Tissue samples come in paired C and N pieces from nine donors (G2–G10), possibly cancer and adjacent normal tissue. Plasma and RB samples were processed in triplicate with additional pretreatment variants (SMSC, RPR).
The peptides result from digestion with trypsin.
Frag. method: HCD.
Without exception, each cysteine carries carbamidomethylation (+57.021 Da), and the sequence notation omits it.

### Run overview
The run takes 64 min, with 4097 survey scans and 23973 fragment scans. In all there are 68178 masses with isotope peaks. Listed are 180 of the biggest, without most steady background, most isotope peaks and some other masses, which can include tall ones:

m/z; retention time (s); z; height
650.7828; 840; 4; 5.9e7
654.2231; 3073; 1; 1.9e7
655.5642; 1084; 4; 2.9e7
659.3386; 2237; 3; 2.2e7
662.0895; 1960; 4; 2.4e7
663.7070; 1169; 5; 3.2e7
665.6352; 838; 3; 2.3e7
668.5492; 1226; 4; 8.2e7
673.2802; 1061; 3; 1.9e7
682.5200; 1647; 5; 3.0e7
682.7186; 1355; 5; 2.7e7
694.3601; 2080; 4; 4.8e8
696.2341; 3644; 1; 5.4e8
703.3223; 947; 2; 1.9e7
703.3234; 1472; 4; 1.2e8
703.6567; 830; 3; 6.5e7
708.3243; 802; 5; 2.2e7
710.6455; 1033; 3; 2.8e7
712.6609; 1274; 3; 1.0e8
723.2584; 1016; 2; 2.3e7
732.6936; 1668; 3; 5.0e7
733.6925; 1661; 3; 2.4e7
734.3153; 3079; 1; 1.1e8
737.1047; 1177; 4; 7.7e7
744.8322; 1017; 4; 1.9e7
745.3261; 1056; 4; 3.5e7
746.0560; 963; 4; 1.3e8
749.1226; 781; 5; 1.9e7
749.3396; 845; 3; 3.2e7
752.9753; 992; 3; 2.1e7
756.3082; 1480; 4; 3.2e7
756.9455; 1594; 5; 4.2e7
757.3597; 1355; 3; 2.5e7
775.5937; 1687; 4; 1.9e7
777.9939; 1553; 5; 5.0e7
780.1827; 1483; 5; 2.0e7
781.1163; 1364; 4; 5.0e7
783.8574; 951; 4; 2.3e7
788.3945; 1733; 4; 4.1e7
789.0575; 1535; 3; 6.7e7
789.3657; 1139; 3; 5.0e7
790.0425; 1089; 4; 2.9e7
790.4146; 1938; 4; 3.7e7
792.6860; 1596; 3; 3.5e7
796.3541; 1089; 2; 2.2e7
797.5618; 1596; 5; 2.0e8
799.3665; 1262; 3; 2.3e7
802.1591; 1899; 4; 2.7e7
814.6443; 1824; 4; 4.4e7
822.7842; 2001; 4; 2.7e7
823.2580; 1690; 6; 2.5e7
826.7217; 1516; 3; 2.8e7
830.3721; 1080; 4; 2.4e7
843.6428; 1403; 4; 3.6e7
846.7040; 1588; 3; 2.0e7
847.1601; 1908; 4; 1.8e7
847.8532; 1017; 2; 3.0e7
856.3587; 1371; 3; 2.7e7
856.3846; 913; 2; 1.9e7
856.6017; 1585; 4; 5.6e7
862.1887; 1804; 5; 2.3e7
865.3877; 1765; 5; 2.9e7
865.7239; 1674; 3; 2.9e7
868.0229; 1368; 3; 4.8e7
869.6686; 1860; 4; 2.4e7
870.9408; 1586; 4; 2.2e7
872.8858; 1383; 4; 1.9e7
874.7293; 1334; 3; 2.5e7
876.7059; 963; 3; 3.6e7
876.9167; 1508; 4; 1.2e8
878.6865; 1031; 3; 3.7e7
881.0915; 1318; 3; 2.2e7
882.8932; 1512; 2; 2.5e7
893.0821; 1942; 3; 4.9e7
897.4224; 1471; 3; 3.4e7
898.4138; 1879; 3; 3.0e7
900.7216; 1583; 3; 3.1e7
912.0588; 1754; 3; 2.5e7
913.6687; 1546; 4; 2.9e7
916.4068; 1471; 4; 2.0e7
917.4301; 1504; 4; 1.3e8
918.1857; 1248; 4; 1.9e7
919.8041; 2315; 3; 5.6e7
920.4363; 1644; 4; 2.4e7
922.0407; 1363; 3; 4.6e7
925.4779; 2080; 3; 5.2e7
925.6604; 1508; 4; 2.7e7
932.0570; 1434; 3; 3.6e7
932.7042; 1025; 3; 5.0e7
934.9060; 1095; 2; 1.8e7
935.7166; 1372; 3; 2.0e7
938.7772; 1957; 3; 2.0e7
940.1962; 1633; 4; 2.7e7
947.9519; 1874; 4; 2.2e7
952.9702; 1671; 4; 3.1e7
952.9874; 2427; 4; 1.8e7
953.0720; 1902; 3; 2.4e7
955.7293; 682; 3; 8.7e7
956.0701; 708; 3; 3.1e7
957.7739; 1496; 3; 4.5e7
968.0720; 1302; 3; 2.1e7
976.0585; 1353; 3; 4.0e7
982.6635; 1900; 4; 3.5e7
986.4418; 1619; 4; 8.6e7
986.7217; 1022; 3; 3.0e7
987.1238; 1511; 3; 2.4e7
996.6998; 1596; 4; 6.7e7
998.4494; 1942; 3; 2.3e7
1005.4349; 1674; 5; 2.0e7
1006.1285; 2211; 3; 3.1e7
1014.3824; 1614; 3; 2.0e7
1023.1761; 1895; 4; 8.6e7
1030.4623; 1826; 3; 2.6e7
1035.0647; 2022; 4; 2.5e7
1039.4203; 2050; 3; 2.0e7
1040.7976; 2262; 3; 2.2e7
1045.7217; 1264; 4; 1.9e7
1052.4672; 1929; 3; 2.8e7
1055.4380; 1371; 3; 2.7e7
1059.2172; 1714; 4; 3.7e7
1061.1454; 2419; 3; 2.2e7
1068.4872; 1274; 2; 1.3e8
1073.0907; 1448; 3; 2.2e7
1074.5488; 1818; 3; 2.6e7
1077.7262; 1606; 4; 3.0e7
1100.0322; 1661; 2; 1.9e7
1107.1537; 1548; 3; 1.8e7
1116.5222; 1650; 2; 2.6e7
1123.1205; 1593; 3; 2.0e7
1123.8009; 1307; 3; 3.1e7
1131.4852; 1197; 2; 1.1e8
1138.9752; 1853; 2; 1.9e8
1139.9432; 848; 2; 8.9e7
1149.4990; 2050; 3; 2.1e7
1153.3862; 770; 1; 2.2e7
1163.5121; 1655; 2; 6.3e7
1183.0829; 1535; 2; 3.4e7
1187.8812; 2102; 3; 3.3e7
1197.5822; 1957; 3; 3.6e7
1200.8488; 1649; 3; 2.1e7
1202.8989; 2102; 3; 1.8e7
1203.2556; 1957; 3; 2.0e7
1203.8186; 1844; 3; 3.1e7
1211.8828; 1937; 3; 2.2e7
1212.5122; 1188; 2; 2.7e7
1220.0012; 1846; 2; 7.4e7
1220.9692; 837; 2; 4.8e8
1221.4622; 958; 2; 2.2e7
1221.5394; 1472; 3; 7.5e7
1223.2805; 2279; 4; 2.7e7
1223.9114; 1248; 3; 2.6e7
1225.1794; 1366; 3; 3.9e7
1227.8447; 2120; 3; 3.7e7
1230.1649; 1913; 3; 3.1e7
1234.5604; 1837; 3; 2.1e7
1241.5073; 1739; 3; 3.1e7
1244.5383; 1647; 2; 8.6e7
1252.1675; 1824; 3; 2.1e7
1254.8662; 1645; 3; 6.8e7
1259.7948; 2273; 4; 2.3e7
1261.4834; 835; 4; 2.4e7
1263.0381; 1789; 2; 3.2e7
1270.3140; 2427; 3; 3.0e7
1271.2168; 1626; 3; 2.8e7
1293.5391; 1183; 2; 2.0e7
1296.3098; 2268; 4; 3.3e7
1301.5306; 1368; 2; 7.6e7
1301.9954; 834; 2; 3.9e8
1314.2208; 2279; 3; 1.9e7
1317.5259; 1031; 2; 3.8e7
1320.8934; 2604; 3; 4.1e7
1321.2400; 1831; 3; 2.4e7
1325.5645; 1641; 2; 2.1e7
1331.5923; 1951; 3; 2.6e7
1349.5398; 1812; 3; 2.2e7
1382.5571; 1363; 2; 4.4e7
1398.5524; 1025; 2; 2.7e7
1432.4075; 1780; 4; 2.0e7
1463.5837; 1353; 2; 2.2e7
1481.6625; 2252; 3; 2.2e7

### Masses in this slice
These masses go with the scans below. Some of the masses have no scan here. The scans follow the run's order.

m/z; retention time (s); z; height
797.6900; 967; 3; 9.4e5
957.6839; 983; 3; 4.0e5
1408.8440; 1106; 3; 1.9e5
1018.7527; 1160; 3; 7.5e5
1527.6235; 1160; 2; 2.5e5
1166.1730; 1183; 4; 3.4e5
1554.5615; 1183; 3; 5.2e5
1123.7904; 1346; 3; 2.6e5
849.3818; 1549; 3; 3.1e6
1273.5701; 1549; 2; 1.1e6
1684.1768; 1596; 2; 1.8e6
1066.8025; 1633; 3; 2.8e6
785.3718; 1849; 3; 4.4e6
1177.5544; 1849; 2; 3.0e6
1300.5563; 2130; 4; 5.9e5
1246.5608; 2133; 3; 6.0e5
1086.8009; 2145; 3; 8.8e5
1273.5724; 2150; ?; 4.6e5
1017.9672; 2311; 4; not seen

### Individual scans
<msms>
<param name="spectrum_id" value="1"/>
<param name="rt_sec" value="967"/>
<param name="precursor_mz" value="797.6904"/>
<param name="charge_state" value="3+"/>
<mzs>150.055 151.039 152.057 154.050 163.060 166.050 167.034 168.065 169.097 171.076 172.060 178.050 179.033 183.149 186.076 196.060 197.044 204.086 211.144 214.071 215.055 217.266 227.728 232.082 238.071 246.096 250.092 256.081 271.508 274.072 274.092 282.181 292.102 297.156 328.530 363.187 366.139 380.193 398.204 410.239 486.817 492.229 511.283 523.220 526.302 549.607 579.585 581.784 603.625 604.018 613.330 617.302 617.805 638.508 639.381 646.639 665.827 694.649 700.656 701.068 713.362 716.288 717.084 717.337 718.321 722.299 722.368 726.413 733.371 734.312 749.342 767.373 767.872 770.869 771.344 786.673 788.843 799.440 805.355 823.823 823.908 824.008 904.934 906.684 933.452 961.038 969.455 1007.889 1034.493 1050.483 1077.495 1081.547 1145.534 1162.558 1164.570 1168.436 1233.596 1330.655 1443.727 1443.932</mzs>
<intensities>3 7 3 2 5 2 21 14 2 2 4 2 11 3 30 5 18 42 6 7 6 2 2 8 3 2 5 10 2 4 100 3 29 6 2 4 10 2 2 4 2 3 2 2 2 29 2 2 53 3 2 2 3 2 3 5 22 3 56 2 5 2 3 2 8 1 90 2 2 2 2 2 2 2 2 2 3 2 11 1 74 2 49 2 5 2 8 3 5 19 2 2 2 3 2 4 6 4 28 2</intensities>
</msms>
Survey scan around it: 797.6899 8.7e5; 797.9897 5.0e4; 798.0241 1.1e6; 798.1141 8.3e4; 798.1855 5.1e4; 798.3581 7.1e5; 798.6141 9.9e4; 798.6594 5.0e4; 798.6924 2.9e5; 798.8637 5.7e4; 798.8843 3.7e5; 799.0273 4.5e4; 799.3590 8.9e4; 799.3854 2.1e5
Interpreted peaks:
m/z 363.187: y3 +TDK
m/z 492.229: y4 +E
m/z 718.321: y6 +PE
m/z 805.355: y7 +S
m/z 933.452: y8 +K
m/z 1034.493: y9 +T
m/z 1162.558: y10 +Q
m/z 581.784: y10++
m/z 1233.596: y11 +A
m/z 617.302: y11++
m/z 1330.655: y12 +P
m/z 665.827: y12++
m/z 211.144: b2 +IP
m/z 282.181: b3 +A
m/z 410.239: b4 +Q
m/z 511.283: b5 +T
m/z 639.381: b6 +K
m/z 726.413: b7 +S
m/z 1081.547: b10 +PEE
m/z 1145.534: y10-NH3
m/z 183.149: a2
m/z 168.065: ox HexNAc-2H2O
m/z 186.076: ox HexNAc-H2O
m/z 204.086: ox HexNAc
m/z 274.092: ox NeuAc-H2O
m/z 292.102: ox NeuAc
m/z 366.139: ox HexHexNAc
m/z 549.607: Y1+++
m/z 722.368: Y0++
m/z 823.908: Y1++
m/z 1443.727: Y0
m/z 169.097: internal PA
m/z 297.156: internal PAQ
m/z 398.204: internal PAQT
m/z 613.330: internal PAQTKS
m/z 617.805: y11++ iso1
Leading candidate: IPAQTKSPEETDK + O-linked sugar of composition HexNAc1Hex1NeuAc2 (+947.323 Da) (site open)
Confidence: 0.90

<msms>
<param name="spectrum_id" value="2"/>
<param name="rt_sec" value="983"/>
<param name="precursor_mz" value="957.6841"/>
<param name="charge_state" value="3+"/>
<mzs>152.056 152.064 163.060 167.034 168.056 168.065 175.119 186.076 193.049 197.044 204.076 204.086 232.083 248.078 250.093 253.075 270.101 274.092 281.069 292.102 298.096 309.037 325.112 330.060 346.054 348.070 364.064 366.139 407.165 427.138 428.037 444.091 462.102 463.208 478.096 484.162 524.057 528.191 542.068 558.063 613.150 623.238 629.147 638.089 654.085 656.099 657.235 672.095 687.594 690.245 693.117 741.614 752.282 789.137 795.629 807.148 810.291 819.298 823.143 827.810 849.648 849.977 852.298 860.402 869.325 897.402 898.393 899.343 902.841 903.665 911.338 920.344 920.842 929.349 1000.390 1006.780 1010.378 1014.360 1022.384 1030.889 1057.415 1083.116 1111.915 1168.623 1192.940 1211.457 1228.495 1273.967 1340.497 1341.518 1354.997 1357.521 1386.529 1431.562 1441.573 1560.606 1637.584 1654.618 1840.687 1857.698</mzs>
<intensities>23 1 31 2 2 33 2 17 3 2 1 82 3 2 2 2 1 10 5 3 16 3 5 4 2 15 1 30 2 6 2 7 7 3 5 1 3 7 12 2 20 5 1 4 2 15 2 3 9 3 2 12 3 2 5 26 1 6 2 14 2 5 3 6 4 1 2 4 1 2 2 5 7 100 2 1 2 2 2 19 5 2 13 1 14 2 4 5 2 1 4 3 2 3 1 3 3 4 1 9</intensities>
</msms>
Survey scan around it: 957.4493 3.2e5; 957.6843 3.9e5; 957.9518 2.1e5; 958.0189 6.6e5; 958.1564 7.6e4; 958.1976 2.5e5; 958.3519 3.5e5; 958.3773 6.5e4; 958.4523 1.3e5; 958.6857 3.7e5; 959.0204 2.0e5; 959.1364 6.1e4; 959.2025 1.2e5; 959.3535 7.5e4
Interpreted peaks:
m/z 175.119: y1 +R
m/z 463.208: y4 +GAC
m/z 623.238: y5 +C
m/z 752.282: y6 +E
m/z 899.343: y7 +F
m/z 1000.390: y8 +T
m/z 1057.415: y9 +G
m/z 1228.495: y11 +GN
m/z 1357.521: y12 +E
m/z 298.096: b2 +CH
m/z 427.138: b3 +E
m/z 484.162: b4 +G
m/z 1211.457: y11-NH3
m/z 1340.497: y12-NH3
m/z 1014.360: b9-H2O
m/z 270.101: a2
m/z 168.065: ox HexNAc-2H2O
m/z 186.076: ox HexNAc-H2O
m/z 204.086: ox HexNAc
m/z 366.139: ox HexHexNAc
m/z 528.191: ox Hex2HexNAc
m/z 687.594: Y2+++
m/z 741.614: Y3+++
m/z 795.629: Y4+++
m/z 827.810: Y0++
m/z 849.648: Y5+++
m/z 929.349: Y1++
m/z 1030.889: Y2++
m/z 1111.915: Y3++
m/z 1192.940: Y4++
m/z 1273.967: Y5++
m/z 1654.618: Y0
m/z 1857.698: Y1
m/z 849.977: Y5+++ iso1
Leading candidate: CHEGNGTFECGACR carrying about 1216 Da of N-glycan of unsettled composition
Confidence: 0.90

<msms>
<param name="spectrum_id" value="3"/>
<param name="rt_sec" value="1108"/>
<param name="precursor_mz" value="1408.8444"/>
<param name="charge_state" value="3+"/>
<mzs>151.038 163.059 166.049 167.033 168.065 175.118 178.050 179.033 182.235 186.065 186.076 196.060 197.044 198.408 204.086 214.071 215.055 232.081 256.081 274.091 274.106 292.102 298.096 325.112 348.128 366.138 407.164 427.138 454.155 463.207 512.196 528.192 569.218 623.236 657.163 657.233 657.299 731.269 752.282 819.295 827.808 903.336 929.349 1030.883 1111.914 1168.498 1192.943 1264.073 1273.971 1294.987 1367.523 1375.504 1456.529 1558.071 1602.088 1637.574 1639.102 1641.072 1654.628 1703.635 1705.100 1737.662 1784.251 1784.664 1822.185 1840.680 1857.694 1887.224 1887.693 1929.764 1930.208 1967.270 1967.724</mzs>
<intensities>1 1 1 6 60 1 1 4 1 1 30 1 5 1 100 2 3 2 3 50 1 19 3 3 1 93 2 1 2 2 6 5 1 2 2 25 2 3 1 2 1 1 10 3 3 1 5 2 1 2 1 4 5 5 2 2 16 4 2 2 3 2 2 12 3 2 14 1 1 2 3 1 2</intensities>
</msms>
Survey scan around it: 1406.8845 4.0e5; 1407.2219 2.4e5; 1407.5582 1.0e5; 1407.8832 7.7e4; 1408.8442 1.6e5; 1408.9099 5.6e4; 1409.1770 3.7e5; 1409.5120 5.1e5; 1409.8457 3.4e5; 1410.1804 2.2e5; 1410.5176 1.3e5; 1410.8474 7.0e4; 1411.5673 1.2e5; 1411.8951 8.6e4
Interpreted peaks:
m/z 175.118: y1 +R
m/z 463.207: y4 +GAC
m/z 623.236: y5 +C
m/z 752.282: y6 +E
m/z 298.096: b2 +CH
m/z 427.138: b3 +E
m/z 214.071: b3++
m/z 903.336: b8
m/z 168.065: ox HexNAc-2H2O
m/z 186.076: ox HexNAc-H2O
m/z 204.086: ox HexNAc
m/z 274.091: ox NeuAc-H2O
m/z 292.102: ox NeuAc
m/z 366.138: ox HexHexNAc
m/z 528.192: ox Hex2HexNAc
m/z 657.233: ox HexHexNAcNeuAc
m/z 827.808: Y0++
m/z 929.349: Y1++
m/z 1030.883: Y2++
m/z 1111.914: Y3++
m/z 1192.943: Y4++
m/z 1273.971: Y5++
m/z 1654.628: Y0
m/z 1857.694: Y1
Leading candidate: CHEGNGTFECGACR plus an N-glycan near 2570 Da; its composition is open
Confidence: 0.90

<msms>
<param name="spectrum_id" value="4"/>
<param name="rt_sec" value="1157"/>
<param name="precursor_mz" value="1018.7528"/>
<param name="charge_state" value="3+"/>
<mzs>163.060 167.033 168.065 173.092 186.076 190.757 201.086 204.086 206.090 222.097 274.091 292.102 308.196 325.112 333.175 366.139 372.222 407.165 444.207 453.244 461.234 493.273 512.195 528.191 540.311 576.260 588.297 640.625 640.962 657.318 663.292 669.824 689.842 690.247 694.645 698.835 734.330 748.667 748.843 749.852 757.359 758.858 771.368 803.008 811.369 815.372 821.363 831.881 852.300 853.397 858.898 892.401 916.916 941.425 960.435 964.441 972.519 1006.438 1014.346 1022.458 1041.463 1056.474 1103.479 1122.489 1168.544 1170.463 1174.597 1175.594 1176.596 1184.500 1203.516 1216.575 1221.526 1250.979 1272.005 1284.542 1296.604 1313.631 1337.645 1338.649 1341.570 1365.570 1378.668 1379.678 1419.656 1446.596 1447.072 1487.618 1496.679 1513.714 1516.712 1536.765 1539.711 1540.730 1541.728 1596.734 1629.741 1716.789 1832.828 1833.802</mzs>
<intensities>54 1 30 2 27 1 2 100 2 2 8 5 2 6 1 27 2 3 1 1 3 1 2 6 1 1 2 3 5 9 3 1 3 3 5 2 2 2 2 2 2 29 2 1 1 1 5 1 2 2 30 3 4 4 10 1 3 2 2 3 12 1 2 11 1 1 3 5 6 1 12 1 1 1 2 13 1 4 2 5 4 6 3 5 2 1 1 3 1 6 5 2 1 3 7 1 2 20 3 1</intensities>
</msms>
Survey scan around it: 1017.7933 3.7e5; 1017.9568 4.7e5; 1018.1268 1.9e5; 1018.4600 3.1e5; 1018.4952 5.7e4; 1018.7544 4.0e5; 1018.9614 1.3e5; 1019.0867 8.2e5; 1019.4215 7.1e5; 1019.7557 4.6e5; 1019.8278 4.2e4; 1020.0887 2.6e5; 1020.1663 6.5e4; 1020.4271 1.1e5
Interpreted peaks:
m/z 333.175: y3 +GEK
m/z 461.234: y4 +Q
m/z 576.260: y5 +D
m/z 663.292: y6 +S
m/z 734.330: y7 +A
m/z 821.363: y8 +S
m/z 892.401: y9 +A
m/z 1006.438: y10 +N
m/z 1216.575: y12 +PL
m/z 1313.631: y13 +P
m/z 657.318: y13++
m/z 201.086: b2 +AE
m/z 444.207: y4-NH3
m/z 1296.604: y13-NH3
m/z 1221.526: b13-NH3
m/z 173.092: a2
m/z 168.065: ox HexNAc-2H2O
m/z 186.076: ox HexNAc-H2O
m/z 204.086: ox HexNAc
m/z 366.139: ox HexHexNAc
m/z 528.191: ox Hex2HexNAc
m/z 640.625: Y2+++
m/z 694.645: Y3+++
m/z 748.667: Y4+++
m/z 757.359: Y0++
m/z 858.898: Y1++
m/z 960.435: Y2++
m/z 1041.463: Y3++
m/z 1122.489: Y4++
m/z 1203.516: Y5++
m/z 1513.714: Y0
m/z 1716.789: Y1
m/z 308.196: internal PPL
m/z 493.273: internal PPLNA
m/z 640.962: Y2+++ iso1
Leading candidate: AEPPLNASASDQGEK with an N-glycan of about 1541 Da, composition not settled
Confidence: 0.90

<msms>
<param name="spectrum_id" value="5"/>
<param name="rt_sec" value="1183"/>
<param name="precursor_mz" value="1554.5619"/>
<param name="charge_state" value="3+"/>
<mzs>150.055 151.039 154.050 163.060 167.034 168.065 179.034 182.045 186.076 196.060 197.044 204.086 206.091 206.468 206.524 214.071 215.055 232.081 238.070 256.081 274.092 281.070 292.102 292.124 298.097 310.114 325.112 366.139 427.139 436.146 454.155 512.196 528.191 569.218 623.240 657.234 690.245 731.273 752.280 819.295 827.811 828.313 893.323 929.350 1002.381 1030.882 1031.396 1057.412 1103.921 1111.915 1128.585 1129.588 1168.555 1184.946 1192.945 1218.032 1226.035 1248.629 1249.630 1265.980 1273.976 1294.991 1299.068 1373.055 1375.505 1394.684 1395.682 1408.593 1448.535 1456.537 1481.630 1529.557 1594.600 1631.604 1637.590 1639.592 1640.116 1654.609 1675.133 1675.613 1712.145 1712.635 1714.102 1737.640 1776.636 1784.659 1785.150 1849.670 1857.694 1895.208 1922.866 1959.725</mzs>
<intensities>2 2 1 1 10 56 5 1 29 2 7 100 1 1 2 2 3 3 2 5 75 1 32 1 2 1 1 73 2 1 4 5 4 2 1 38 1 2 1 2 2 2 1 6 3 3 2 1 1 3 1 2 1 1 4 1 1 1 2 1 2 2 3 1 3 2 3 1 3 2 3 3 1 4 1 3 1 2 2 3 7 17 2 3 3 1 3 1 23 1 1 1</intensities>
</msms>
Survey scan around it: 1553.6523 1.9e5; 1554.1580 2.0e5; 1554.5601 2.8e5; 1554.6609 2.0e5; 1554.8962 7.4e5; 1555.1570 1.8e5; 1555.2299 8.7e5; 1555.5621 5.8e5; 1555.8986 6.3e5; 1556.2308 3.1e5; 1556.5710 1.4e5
Interpreted peaks:
m/z 623.240: y5
m/z 752.280: y6 +E
m/z 1057.412: y9 +GTF
m/z 298.097: b2 +CH
m/z 427.139: b3 +E
m/z 214.071: b3++
m/z 168.065: ox HexNAc-2H2O
m/z 186.076: ox HexNAc-H2O
m/z 204.086: ox HexNAc
m/z 274.092: ox NeuAc-H2O
m/z 292.102: ox NeuAc
m/z 366.139: ox HexHexNAc
m/z 512.196: ox HexHexNAcFuc
m/z 528.191: ox Hex2HexNAc
m/z 657.234: ox HexHexNAcNeuAc
m/z 827.811: Y0++
m/z 929.350: Y1++
m/z 1002.381: Y1+Fuc++
m/z 1030.882: Y2++
m/z 1103.921: Y2+Fuc++
m/z 1111.915: Y3++
m/z 1192.945: Y4++
m/z 1273.976: Y5++
m/z 1654.609: Y0
m/z 1857.694: Y1
m/z 828.313: Y0++ iso1
Leading candidate: CHEGN(HexNAc5Hex6Fuc1NeuAc3)GTFECGACR
Confidence: 0.90

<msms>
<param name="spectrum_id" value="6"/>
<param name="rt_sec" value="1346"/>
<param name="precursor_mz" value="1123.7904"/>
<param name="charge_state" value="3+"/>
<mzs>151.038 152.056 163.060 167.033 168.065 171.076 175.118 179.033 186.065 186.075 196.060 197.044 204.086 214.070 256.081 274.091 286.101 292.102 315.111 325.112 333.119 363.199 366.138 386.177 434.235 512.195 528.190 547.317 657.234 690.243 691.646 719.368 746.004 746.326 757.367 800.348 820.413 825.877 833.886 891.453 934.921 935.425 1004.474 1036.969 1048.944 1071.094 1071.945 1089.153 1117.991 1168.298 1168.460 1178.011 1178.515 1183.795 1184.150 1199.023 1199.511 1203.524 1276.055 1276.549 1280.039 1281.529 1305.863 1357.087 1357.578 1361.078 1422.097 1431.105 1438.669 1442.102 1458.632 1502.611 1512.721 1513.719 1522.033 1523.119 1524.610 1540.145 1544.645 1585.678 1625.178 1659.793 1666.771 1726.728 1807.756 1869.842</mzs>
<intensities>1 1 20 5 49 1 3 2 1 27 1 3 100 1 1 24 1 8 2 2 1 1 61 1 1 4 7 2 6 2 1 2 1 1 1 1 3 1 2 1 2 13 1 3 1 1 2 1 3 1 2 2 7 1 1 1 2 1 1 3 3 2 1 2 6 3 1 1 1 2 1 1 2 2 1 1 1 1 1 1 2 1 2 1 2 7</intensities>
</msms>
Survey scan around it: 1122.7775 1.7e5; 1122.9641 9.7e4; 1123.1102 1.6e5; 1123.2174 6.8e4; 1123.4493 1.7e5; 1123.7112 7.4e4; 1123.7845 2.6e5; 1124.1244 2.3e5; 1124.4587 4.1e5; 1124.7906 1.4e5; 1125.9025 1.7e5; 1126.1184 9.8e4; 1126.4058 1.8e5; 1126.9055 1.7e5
Interpreted peaks:
m/z 175.118: y1 +R
m/z 363.199: y3 +TS
m/z 434.235: y4 +A
m/z 547.317: y5 +L
m/z 719.368: y7 +GD
m/z 820.413: y8 +T
m/z 891.453: y9 +A
m/z 333.119: b3 +CAT
m/z 315.111: b3-H2O
m/z 168.065: ox HexNAc-2H2O
m/z 186.075: ox HexNAc-H2O
m/z 204.086: ox HexNAc
m/z 366.138: ox HexHexNAc
m/z 528.190: ox Hex2HexNAc
m/z 691.646: Y2+++
m/z 833.886: Y0++
m/z 935.425: Y1++
m/z 1036.969: Y2++
m/z 1117.991: Y3++
m/z 1199.023: Y4++
m/z 1280.039: Y5++
m/z 1666.771: Y0
m/z 1869.842: Y1
Leading candidate: CATVTENATGDLATSR carrying about 1703 Da of N-glycan of unsettled composition
Confidence: 0.90

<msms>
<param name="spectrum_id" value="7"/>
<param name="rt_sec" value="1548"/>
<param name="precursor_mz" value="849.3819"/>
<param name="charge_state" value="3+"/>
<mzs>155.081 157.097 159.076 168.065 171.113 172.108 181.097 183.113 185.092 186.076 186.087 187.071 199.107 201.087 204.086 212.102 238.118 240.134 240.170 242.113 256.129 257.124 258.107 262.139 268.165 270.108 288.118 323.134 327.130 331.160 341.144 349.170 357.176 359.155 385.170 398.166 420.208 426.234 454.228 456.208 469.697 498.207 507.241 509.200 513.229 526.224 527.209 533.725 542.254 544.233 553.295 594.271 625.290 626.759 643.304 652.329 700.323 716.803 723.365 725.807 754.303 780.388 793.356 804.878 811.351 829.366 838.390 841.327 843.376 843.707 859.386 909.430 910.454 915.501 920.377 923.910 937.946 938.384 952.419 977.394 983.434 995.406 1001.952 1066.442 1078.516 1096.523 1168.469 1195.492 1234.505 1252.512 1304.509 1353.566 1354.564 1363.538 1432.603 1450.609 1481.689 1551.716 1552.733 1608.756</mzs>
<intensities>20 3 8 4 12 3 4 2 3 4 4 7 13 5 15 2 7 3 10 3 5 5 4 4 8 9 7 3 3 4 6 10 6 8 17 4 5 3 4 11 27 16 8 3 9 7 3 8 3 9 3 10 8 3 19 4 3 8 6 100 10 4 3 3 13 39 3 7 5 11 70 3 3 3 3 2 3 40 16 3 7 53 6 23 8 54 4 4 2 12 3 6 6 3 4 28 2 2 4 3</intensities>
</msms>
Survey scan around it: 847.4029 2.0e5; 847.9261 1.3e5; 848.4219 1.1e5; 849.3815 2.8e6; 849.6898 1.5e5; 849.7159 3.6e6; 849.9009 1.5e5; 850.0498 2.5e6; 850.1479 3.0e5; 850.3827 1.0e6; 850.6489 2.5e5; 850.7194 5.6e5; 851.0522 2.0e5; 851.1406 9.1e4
Interpreted peaks:
m/z 262.139: y2 +DK
m/z 349.170: y3 +S
m/z 420.208: y4 +A
m/z 507.241: y5 +S
m/z 594.271: y6 +S
m/z 754.303: y7 +C
m/z 841.327: y8 +S
m/z 938.384: y9 +P
m/z 469.697: y9++
m/z 995.406: y10 +G
m/z 498.207: y10++
m/z 1066.442: y11 +A
m/z 533.725: y11++
m/z 1195.492: y12 +E
m/z 1252.512: y13 +G
m/z 626.759: y13++
m/z 1353.566: y14 +T
m/z 1450.609: y15 +P
m/z 725.807: y15++
m/z 859.386: y18++ +PGI
m/z 923.910: y19++ +E
m/z 952.419: y20++ +G
m/z 1001.952: y21++ +V
m/z 159.076: b2 +GT
m/z 288.118: b3 +E
m/z 359.155: b4 +A
m/z 544.233: b6 +GQ
m/z 643.304: b7 +V
m/z 700.323: b8 +G
m/z 829.366: b9 +E
m/z 983.434: b11 +PG
m/z 1096.523: b12 +I
m/z 1551.716: b17
m/z 1608.756: b18 +G
m/z 331.160: y3-H2O
m/z 920.377: y9-H2O
m/z 977.394: y10-H2O
m/z 1234.505: y13-H2O
m/z 1432.603: y15-H2O
m/z 716.803: y15-H2O++
m/z 270.108: b3-H2O
m/z 341.144: b4-H2O
m/z 398.166: b5-H2O
m/z 526.224: b6-H2O
m/z 527.209: b6-NH3
m/z 625.290: b7-H2O
m/z 811.351: b9-H2O
m/z 1078.516: b12-H2O
m/z 843.376: parent-H2O+++
m/z 843.707: parent-NH3+++
m/z 155.081: internal PG
m/z 157.097: internal VG
m/z 171.113: internal GI
m/z 181.097: internal PT-H2O
m/z 185.092: internal PS
m/z 186.087: internal GQ
m/z 187.071: internal GE
m/z 199.107: internal PT
m/z 201.087: internal EA
m/z 238.118: internal PTG-H2O
m/z 242.113: internal GPS
m/z 256.129: internal PTG
m/z 257.124: internal AGQ
m/z 258.107: internal EAG
m/z 268.165: internal PGI
m/z 385.170: internal PTGE
m/z 456.208: internal PTGEA
m/z 513.229: internal PTGEAG
m/z 1354.564: y14 iso1
Leading candidate: GTEAGQVGEPGIPTGEAGPSCSSASDK
Confidence: 0.99

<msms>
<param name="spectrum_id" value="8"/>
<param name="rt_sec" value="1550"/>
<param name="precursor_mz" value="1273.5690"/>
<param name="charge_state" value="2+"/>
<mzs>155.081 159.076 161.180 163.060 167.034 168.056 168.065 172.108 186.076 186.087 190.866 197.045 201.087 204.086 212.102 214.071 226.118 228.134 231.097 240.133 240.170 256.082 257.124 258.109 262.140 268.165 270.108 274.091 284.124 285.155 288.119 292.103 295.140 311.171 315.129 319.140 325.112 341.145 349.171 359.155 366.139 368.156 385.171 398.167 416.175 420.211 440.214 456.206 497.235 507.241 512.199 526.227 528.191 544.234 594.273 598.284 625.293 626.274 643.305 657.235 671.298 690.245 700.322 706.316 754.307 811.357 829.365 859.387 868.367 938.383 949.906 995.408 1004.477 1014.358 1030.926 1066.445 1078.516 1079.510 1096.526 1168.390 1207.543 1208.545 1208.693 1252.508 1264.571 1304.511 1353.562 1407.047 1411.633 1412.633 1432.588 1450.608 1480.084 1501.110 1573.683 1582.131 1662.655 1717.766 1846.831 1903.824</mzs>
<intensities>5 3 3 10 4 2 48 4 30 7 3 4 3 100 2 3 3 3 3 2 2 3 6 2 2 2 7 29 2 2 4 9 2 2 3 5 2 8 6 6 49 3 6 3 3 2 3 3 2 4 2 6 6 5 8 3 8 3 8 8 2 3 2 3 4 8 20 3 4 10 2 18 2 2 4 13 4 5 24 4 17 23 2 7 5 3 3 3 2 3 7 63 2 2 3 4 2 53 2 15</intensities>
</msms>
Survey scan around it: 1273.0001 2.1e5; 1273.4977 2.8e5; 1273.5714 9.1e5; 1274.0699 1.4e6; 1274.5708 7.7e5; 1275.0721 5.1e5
Same neutral mass as scan 7, at another charge and at about the same time. Shared peaks include that scan's y7, y9, y10, y11, y13, y14, y15 and y18++.
Interpreted peaks:
m/z 262.140: y2 +DK
m/z 349.171: y3 +S
m/z 420.211: y4 +A
m/z 507.241: y5 +S
m/z 594.273: y6 +S
m/z 754.307: y7 +C
m/z 938.383: y9 +PS
m/z 995.408: y10 +G
m/z 1066.445: y11 +A
m/z 1252.508: y13 +GE
m/z 1353.562: y14 +T
m/z 1450.608: y15 +P
m/z 1717.766: y18 +PGI
m/z 859.387: y18++
m/z 1903.824: y20 +GE
m/z 159.076: b2 +GT
m/z 288.119: b3 +E
m/z 359.155: b4 +A
m/z 416.175: b5 +G
m/z 544.234: b6 +Q
m/z 643.305: b7 +V
m/z 700.322: b8 +G
m/z 829.365: b9 +E
m/z 1096.526: b12 +PGI
m/z 1432.588: y15-H2O
m/z 270.108: b3-H2O
m/z 341.145: b4-H2O
m/z 398.167: b5-H2O
m/z 526.227: b6-H2O
m/z 625.293: b7-H2O
m/z 626.274: b7-NH3
m/z 811.357: b9-H2O
m/z 1078.516: b12-H2O
m/z 1079.510: b12-NH3
m/z 1264.571: parent-H2O++
m/z 155.081: internal PG
m/z 186.087: internal GQ
m/z 201.087: internal EA
m/z 226.118: internal AGP
m/z 228.134: internal QV
m/z 231.097: internal TE
m/z 257.124: internal AGQ
m/z 258.109: internal EAG
m/z 268.165: internal PGI
m/z 284.124: internal GEP
m/z 285.155: internal GQV
m/z 315.129: internal GEAG
m/z 385.171: internal PTGE
m/z 456.206: internal PTGEA
Leading candidate: GTEAGQVGEPGIPTGEAGPSCSSASDK
Confidence: 0.99

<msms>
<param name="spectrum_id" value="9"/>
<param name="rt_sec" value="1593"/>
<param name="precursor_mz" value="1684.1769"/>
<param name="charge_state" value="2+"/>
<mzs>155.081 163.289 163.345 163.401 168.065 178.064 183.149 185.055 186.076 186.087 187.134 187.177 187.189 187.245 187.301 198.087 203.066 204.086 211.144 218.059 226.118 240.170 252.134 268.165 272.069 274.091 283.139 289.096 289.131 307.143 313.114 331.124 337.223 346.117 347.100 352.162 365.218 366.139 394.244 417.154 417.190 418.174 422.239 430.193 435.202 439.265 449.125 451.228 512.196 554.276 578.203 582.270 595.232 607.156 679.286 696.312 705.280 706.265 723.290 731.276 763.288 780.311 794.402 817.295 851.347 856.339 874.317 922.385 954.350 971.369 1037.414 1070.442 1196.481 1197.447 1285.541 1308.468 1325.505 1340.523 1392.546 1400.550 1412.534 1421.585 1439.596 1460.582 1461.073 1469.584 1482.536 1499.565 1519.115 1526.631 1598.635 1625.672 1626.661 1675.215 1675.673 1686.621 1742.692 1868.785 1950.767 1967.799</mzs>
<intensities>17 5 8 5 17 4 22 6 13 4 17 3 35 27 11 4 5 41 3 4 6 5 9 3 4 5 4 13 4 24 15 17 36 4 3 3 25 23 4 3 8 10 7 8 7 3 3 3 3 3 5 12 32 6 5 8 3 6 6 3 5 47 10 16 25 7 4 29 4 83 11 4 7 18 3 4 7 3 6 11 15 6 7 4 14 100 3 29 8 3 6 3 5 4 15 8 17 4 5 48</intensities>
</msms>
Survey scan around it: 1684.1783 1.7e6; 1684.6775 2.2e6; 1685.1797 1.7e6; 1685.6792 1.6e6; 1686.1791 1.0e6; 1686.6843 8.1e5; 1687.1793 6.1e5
Interpreted peaks:
m/z 307.143: y2 +CK
m/z 435.202: y3 +Q
m/z 595.232: y4 +C
m/z 723.290: y5 +Q
m/z 780.311: y6 +G
m/z 851.347: y7 +A
m/z 922.385: y8 +A
m/z 1037.414: y9 +D
m/z 1197.447: y10 +C
m/z 1325.505: y11 +Q
m/z 1412.534: y12 +S
m/z 1499.565: y13 +S
m/z 1598.635: y14 +V
m/z 1742.692: y16 +GS
m/z 1967.799: y18 +PQ
m/z 1392.546: y25++
m/z 1469.584: y27++ +PG
m/z 1519.115: y28++ +V
m/z 1626.661: y30++ +SQ
m/z 203.066: b2 +DS
m/z 331.124: b3 +Q
m/z 430.193: b4 +V
m/z 794.402: b8
m/z 1400.550: b13
m/z 1625.672: b15 +PQ
m/z 1868.785: b18 +GSV
m/z 289.131: y2-H2O
m/z 417.190: y3-H2O
m/z 418.174: y3-NH3
m/z 578.203: y4-NH3
m/z 706.265: y5-NH3
m/z 763.288: y6-NH3
m/z 1308.468: y11-NH3
m/z 1482.536: y13-NH3
m/z 1950.767: y18-NH3
m/z 1460.582: y27-H2O++
m/z 1461.073: y27-NH3++
m/z 185.055: b2-H2O
m/z 313.114: b3-H2O
m/z 1675.673: parent-NH3++
m/z 155.081: internal PG
m/z 183.149: internal PI-CO
m/z 186.087: internal QG
m/z 211.144: internal PI
m/z 218.059: internal GC
m/z 226.118: internal PQ
m/z 252.134: internal PGP
m/z 268.165: internal GPI
m/z 283.139: internal PQG
m/z 289.096: internal QC
m/z 346.117: internal GQC
m/z 347.100: internal CDA
m/z 365.218: internal PGPI
m/z 417.154: internal QCQ
m/z 422.239: internal PGPIG
m/z 449.125: internal CQC
m/z 582.270: internal PGPIGC
Leading candidate: DSQVPGPIGCNCDPQGSVSSQCDAAGQCQCK
Confidence: 0.99

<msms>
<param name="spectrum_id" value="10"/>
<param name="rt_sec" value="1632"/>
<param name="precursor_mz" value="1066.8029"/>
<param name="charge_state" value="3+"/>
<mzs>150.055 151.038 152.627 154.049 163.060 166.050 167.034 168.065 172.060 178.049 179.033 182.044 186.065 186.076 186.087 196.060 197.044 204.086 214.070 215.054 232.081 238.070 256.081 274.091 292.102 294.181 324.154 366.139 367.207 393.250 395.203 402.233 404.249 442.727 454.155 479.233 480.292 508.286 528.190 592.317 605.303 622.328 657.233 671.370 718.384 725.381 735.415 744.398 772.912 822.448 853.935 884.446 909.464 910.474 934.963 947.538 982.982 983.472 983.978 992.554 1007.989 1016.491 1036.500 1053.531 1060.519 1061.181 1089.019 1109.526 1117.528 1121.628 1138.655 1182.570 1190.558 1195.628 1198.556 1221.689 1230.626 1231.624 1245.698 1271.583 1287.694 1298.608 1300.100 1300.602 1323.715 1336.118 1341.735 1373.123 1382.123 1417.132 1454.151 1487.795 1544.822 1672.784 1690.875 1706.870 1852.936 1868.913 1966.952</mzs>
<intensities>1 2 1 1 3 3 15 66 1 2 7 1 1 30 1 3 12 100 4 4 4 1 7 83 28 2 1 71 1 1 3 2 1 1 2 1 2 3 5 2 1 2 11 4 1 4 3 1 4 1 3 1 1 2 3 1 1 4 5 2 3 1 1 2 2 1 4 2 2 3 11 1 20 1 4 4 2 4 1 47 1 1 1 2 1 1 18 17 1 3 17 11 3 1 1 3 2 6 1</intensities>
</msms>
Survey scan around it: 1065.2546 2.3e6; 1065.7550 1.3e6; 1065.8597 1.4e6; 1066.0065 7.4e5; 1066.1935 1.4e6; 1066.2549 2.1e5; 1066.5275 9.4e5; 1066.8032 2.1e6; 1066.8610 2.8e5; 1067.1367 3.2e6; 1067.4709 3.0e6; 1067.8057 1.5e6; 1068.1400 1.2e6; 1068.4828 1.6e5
Interpreted peaks:
m/z 404.249: y4
m/z 395.203: b4
m/z 508.286: b5 +L
m/z 622.328: b6 +N
m/z 735.415: b7 +I
m/z 822.448: b8 +S
m/z 992.554: b10 +GL
m/z 605.303: b6-NH3
m/z 718.384: b7-NH3
m/z 367.207: a4
m/z 480.292: a5
m/z 168.065: ox HexNAc-2H2O
m/z 186.076: ox HexNAc-H2O
m/z 204.086: ox HexNAc
m/z 274.091: ox NeuAc-H2O
m/z 292.102: ox NeuAc
m/z 366.139: ox HexHexNAc
m/z 528.190: ox Hex2HexNAc
m/z 657.233: ox HexHexNAcNeuAc
m/z 671.370: Y1++
m/z 744.398: Y1+Fuc++
m/z 772.912: Y2++
m/z 853.935: Y3++
m/z 934.963: Y4++
m/z 1138.655: Y0
m/z 1341.735: Y1
m/z 1487.795: Y1+Fuc
m/z 1544.822: Y2
m/z 1690.875: Y2+Fuc
m/z 1706.870: Y3
m/z 1868.913: Y4
Leading candidate: GVTHLN(HexNAc4Hex5Fuc1NeuAc1)ISGLK
Confidence: 0.90

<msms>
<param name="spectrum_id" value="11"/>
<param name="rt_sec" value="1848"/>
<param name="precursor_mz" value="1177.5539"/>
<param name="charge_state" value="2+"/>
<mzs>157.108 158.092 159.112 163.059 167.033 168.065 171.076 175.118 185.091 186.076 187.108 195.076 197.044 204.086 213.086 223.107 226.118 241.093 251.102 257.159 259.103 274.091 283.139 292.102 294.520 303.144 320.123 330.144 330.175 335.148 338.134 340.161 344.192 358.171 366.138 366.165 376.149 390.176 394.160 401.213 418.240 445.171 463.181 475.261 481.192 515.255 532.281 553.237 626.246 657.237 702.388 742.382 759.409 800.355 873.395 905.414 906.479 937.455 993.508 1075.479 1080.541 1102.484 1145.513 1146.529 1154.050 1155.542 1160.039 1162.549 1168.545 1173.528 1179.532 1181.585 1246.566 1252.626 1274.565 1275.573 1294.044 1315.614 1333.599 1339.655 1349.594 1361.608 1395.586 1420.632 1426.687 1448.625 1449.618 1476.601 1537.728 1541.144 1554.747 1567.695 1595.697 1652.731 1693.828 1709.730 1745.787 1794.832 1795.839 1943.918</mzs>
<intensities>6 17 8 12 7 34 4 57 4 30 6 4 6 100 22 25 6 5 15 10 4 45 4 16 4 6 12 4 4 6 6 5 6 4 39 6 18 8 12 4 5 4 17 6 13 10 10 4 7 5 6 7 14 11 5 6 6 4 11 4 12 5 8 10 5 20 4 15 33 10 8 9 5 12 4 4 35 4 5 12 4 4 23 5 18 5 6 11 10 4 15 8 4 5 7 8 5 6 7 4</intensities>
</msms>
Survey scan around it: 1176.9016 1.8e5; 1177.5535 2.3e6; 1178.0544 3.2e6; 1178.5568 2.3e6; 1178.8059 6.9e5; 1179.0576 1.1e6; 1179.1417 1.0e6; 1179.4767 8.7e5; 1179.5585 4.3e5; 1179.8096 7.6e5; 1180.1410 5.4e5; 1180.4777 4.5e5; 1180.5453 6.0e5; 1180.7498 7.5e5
Interpreted peaks:
m/z 175.118: y1 +R
m/z 418.240: y4 +GSV
m/z 475.261: y5 +G
m/z 532.281: y6 +G
m/z 702.388: y8 +GL
m/z 759.409: y9 +G
m/z 906.479: y10 +F
m/z 993.508: y11 +S
m/z 1080.541: y12 +S
m/z 1181.585: y13 +T
m/z 1252.626: y14 +A
m/z 1339.655: y15 +S
m/z 1426.687: y16 +S
m/z 1554.747: y17 +Q
m/z 937.455: y19++ +YR
m/z 394.160: b3 +(ac)-TSY
m/z 481.192: b4 +S
m/z 800.355: b6 +YR
m/z 1102.484: b9 +QSS
m/z 1274.565: b11 +AT
m/z 1448.625: b13 +SS
m/z 1595.697: b14 +F
m/z 1709.730: b16 +GG
m/z 157.108: y1-H2O
m/z 158.092: y1-NH3
m/z 257.159: y2-NH3
m/z 344.192: y3-NH3
m/z 401.213: y4-NH3
m/z 515.255: y6-NH3
m/z 742.382: y9-NH3
m/z 1537.728: y17-NH3
m/z 1693.828: y18-NH3
m/z 1943.918: y20-NH3
m/z 213.086: b2-H2O
m/z 376.149: b3-H2O
m/z 463.181: b4-H2O
m/z 626.246: b5-H2O
m/z 366.165: a3
m/z 1246.566: a11
m/z 1420.632: a13
m/z 1567.695: a14
m/z 1168.545: parent-H2O++
m/z 159.112: internal SV-CO
m/z 187.108: internal SV
m/z 223.107: internal SY-CO
m/z 251.102: internal SY
m/z 259.103: internal GGGS
m/z 320.123: internal SYS-H2O
m/z 338.134: internal SYS
m/z 1275.573: b11 iso1
m/z 1449.618: b13 iso1
Leading candidate: (ac)-TSYSYRQSSATSSFGGLGGGSVR
Confidence: 0.99

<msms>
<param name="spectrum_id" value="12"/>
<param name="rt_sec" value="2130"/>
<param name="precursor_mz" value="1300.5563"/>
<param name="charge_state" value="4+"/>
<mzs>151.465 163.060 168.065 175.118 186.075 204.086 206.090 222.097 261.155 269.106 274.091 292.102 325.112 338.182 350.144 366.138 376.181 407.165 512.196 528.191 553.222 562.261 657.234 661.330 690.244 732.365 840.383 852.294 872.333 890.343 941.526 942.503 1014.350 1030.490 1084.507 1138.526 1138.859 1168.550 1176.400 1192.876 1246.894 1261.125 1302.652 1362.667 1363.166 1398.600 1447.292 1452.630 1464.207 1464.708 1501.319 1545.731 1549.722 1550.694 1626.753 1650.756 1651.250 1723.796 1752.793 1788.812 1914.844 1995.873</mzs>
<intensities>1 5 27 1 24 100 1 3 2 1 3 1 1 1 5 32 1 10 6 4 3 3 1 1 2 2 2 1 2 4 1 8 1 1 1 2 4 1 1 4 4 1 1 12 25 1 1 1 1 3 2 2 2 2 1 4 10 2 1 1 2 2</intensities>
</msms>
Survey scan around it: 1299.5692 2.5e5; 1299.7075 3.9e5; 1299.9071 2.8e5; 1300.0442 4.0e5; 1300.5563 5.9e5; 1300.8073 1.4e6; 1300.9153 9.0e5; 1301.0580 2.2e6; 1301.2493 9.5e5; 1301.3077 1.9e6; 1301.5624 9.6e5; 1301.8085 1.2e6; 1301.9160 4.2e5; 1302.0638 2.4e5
Interpreted peaks: -
Leading candidate: no reliable match

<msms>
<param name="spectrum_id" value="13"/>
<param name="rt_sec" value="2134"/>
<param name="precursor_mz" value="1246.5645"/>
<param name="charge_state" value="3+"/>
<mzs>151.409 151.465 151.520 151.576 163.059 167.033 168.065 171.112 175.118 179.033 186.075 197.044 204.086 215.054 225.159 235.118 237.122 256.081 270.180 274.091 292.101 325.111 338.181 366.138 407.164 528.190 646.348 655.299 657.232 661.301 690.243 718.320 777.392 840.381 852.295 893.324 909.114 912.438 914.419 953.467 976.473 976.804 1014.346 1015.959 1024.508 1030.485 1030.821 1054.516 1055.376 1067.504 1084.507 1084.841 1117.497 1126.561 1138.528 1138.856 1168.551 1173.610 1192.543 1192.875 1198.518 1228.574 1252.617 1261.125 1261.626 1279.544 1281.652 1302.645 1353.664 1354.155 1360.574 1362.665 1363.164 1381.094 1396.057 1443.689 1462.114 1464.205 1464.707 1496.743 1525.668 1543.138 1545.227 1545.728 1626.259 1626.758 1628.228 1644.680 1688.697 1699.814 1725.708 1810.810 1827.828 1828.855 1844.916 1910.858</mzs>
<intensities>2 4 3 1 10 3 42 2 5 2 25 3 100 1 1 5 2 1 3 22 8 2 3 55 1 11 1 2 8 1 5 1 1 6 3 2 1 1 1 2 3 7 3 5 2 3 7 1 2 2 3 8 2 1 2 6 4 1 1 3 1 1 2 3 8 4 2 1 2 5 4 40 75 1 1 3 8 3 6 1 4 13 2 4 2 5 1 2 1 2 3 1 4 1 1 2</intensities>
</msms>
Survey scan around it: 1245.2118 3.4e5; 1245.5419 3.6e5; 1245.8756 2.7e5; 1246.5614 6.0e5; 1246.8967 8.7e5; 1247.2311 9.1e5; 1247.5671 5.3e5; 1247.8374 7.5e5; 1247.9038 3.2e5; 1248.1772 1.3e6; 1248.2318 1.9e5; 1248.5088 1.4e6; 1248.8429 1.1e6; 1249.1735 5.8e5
Interpreted peaks:
m/z 175.118: y1 +R
m/z 338.181: y2 +Y
m/z 655.299: y5 +STE
m/z 840.381: y7 +GQ
m/z 953.467: y8 +L
m/z 1067.504: y9 +N
m/z 1168.551: y10 +T
m/z 1281.652: y11 +L
m/z 1496.743: y13 +TN
m/z 171.112: b2 +GL
m/z 270.180: b3 +V
m/z 912.438: b8
m/z 1126.561: b10 +IT
m/z 661.301: b6-NH3
m/z 168.065: ox HexNAc-2H2O
m/z 186.075: ox HexNAc-H2O
m/z 204.086: ox HexNAc
m/z 366.138: ox HexHexNAc
m/z 528.190: ox Hex2HexNAc
m/z 976.473: Y2+++
m/z 1030.485: Y3+++
m/z 1084.507: Y4+++
m/z 1138.528: Y5+++
m/z 1261.125: Y0++
m/z 1362.665: Y1++
m/z 1464.205: Y2++
m/z 1545.227: Y3++
m/z 1626.259: Y4++
m/z 235.118: internal PH
m/z 976.804: Y2+++ iso1
m/z 1030.821: Y3+++ iso1
m/z 1084.841: Y4+++ iso1
m/z 1138.856: Y5+++ iso1
m/z 1261.626: Y0++ iso1
m/z 1363.164: Y1++ iso1
m/z 1464.707: Y2++ iso1
m/z 1545.728: Y3++ iso1
m/z 1626.758: Y4++ iso1
Leading candidate: GLVMNYPHITNLTNLGQSTEYR, glycosylated (about 1216 Da of glycan, composition uncertain)
Confidence: 0.90

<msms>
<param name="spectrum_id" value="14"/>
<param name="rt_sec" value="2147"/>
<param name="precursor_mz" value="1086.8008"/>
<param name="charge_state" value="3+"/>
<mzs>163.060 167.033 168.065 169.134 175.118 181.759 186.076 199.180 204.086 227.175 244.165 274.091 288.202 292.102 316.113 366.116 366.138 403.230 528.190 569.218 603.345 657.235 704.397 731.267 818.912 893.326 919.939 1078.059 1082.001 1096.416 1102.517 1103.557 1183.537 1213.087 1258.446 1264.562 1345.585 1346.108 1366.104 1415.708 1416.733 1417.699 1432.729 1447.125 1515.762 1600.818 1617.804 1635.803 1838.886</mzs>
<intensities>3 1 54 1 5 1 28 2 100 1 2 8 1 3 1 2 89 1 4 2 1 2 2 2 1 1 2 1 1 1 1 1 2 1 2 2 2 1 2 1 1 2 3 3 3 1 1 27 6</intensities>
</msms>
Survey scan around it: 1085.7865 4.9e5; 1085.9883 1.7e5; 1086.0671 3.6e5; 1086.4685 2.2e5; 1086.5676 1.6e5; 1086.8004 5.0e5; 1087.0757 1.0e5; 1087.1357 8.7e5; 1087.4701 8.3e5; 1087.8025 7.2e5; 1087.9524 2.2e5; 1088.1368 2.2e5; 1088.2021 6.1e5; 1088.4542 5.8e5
Interpreted peaks:
m/z 175.118: y1 +R
m/z 403.230: y3 +LD
m/z 603.345: y5 +SI
m/z 704.397: y6 +T
m/z 168.065: ox HexNAc-2H2O
m/z 186.076: ox HexNAc-H2O
m/z 204.086: ox HexNAc
m/z 366.138: ox HexHexNAc
m/z 528.190: ox Hex2HexNAc
m/z 919.939: Y2++
m/z 1082.001: Y4++
m/z 1432.729: Y0
m/z 1635.803: Y1
m/z 1838.886: Y2
m/z 199.180: internal IL-CO
m/z 227.175: internal IL
Leading candidate: DTGELNVTSILDR with an N-glycan of about 1826 Da, composition not settled
Confidence: 0.90

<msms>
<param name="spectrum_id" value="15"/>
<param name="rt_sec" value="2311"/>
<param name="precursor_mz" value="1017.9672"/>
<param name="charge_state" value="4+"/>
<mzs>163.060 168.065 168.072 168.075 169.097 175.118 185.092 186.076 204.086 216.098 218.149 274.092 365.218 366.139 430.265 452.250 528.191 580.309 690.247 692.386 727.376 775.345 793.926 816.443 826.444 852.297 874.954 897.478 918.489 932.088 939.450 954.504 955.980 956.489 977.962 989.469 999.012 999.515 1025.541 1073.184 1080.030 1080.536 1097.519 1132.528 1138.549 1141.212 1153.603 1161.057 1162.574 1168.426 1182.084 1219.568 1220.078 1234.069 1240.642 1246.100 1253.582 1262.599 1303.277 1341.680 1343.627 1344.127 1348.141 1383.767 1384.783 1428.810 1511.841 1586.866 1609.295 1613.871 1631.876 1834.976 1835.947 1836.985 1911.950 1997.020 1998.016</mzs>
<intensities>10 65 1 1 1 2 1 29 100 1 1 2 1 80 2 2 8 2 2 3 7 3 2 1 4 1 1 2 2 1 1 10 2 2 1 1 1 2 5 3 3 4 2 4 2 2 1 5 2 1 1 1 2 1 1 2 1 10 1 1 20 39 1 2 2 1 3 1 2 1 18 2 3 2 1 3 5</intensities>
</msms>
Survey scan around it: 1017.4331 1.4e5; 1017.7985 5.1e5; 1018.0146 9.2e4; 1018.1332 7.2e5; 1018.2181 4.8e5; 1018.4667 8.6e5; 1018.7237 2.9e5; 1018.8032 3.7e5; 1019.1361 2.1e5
Interpreted peaks: -
Leading candidate: none found

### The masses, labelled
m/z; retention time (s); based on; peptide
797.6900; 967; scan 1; IPAQTKSPEETDK with O-linked sugar of composition HexNAc1Hex1NeuAc2 (+947.323 Da) (unlocalised)
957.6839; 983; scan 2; CHEGNGTFECGACR, glycosylated (about 1216 Da of glycan, composition uncertain)
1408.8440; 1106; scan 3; CHEGNGTFECGACR with an N-glycan of about 2570 Da, composition not settled
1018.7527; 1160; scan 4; AEPPLNASASDQGEK, glycosylated (about 1541 Da of glycan, composition uncertain)
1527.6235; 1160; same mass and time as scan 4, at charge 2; AEPPLNASASDQGEK plus an N-glycan near 1541 Da; its composition is open
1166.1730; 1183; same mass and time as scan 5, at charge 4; CHEGN(HexNAc5Hex6Fuc1NeuAc3)GTFECGACR
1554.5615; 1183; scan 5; CHEGN(HexNAc5Hex6Fuc1NeuAc3)GTFECGACR
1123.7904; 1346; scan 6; CATVTENATGDLATSR with an N-glycan of about 1703 Da, composition not settled
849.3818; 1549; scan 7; GTEAGQVGEPGIPTGEAGPSCSSASDK
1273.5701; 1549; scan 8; GTEAGQVGEPGIPTGEAGPSCSSASDK
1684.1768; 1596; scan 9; DSQVPGPIGCNCDPQGSVSSQCDAAGQCQCK
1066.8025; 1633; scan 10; GVTHLN(HexNAc4Hex5Fuc1NeuAc1)ISGLK
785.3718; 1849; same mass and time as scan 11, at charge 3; (ac)-TSYSYRQSSATSSFGGLGGGSVR
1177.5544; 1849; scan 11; (ac)-TSYSYRQSSATSSFGGLGGGSVR
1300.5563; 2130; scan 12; unlabelled
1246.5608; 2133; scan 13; GLVMNYPHITNLTNLGQSTEYR, glycosylated (about 1216 Da of glycan, composition uncertain)
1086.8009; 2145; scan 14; DTGELNVTSILDR, glycosylated (about 1826 Da of glycan, composition uncertain)
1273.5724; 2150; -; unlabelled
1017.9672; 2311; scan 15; unlabelled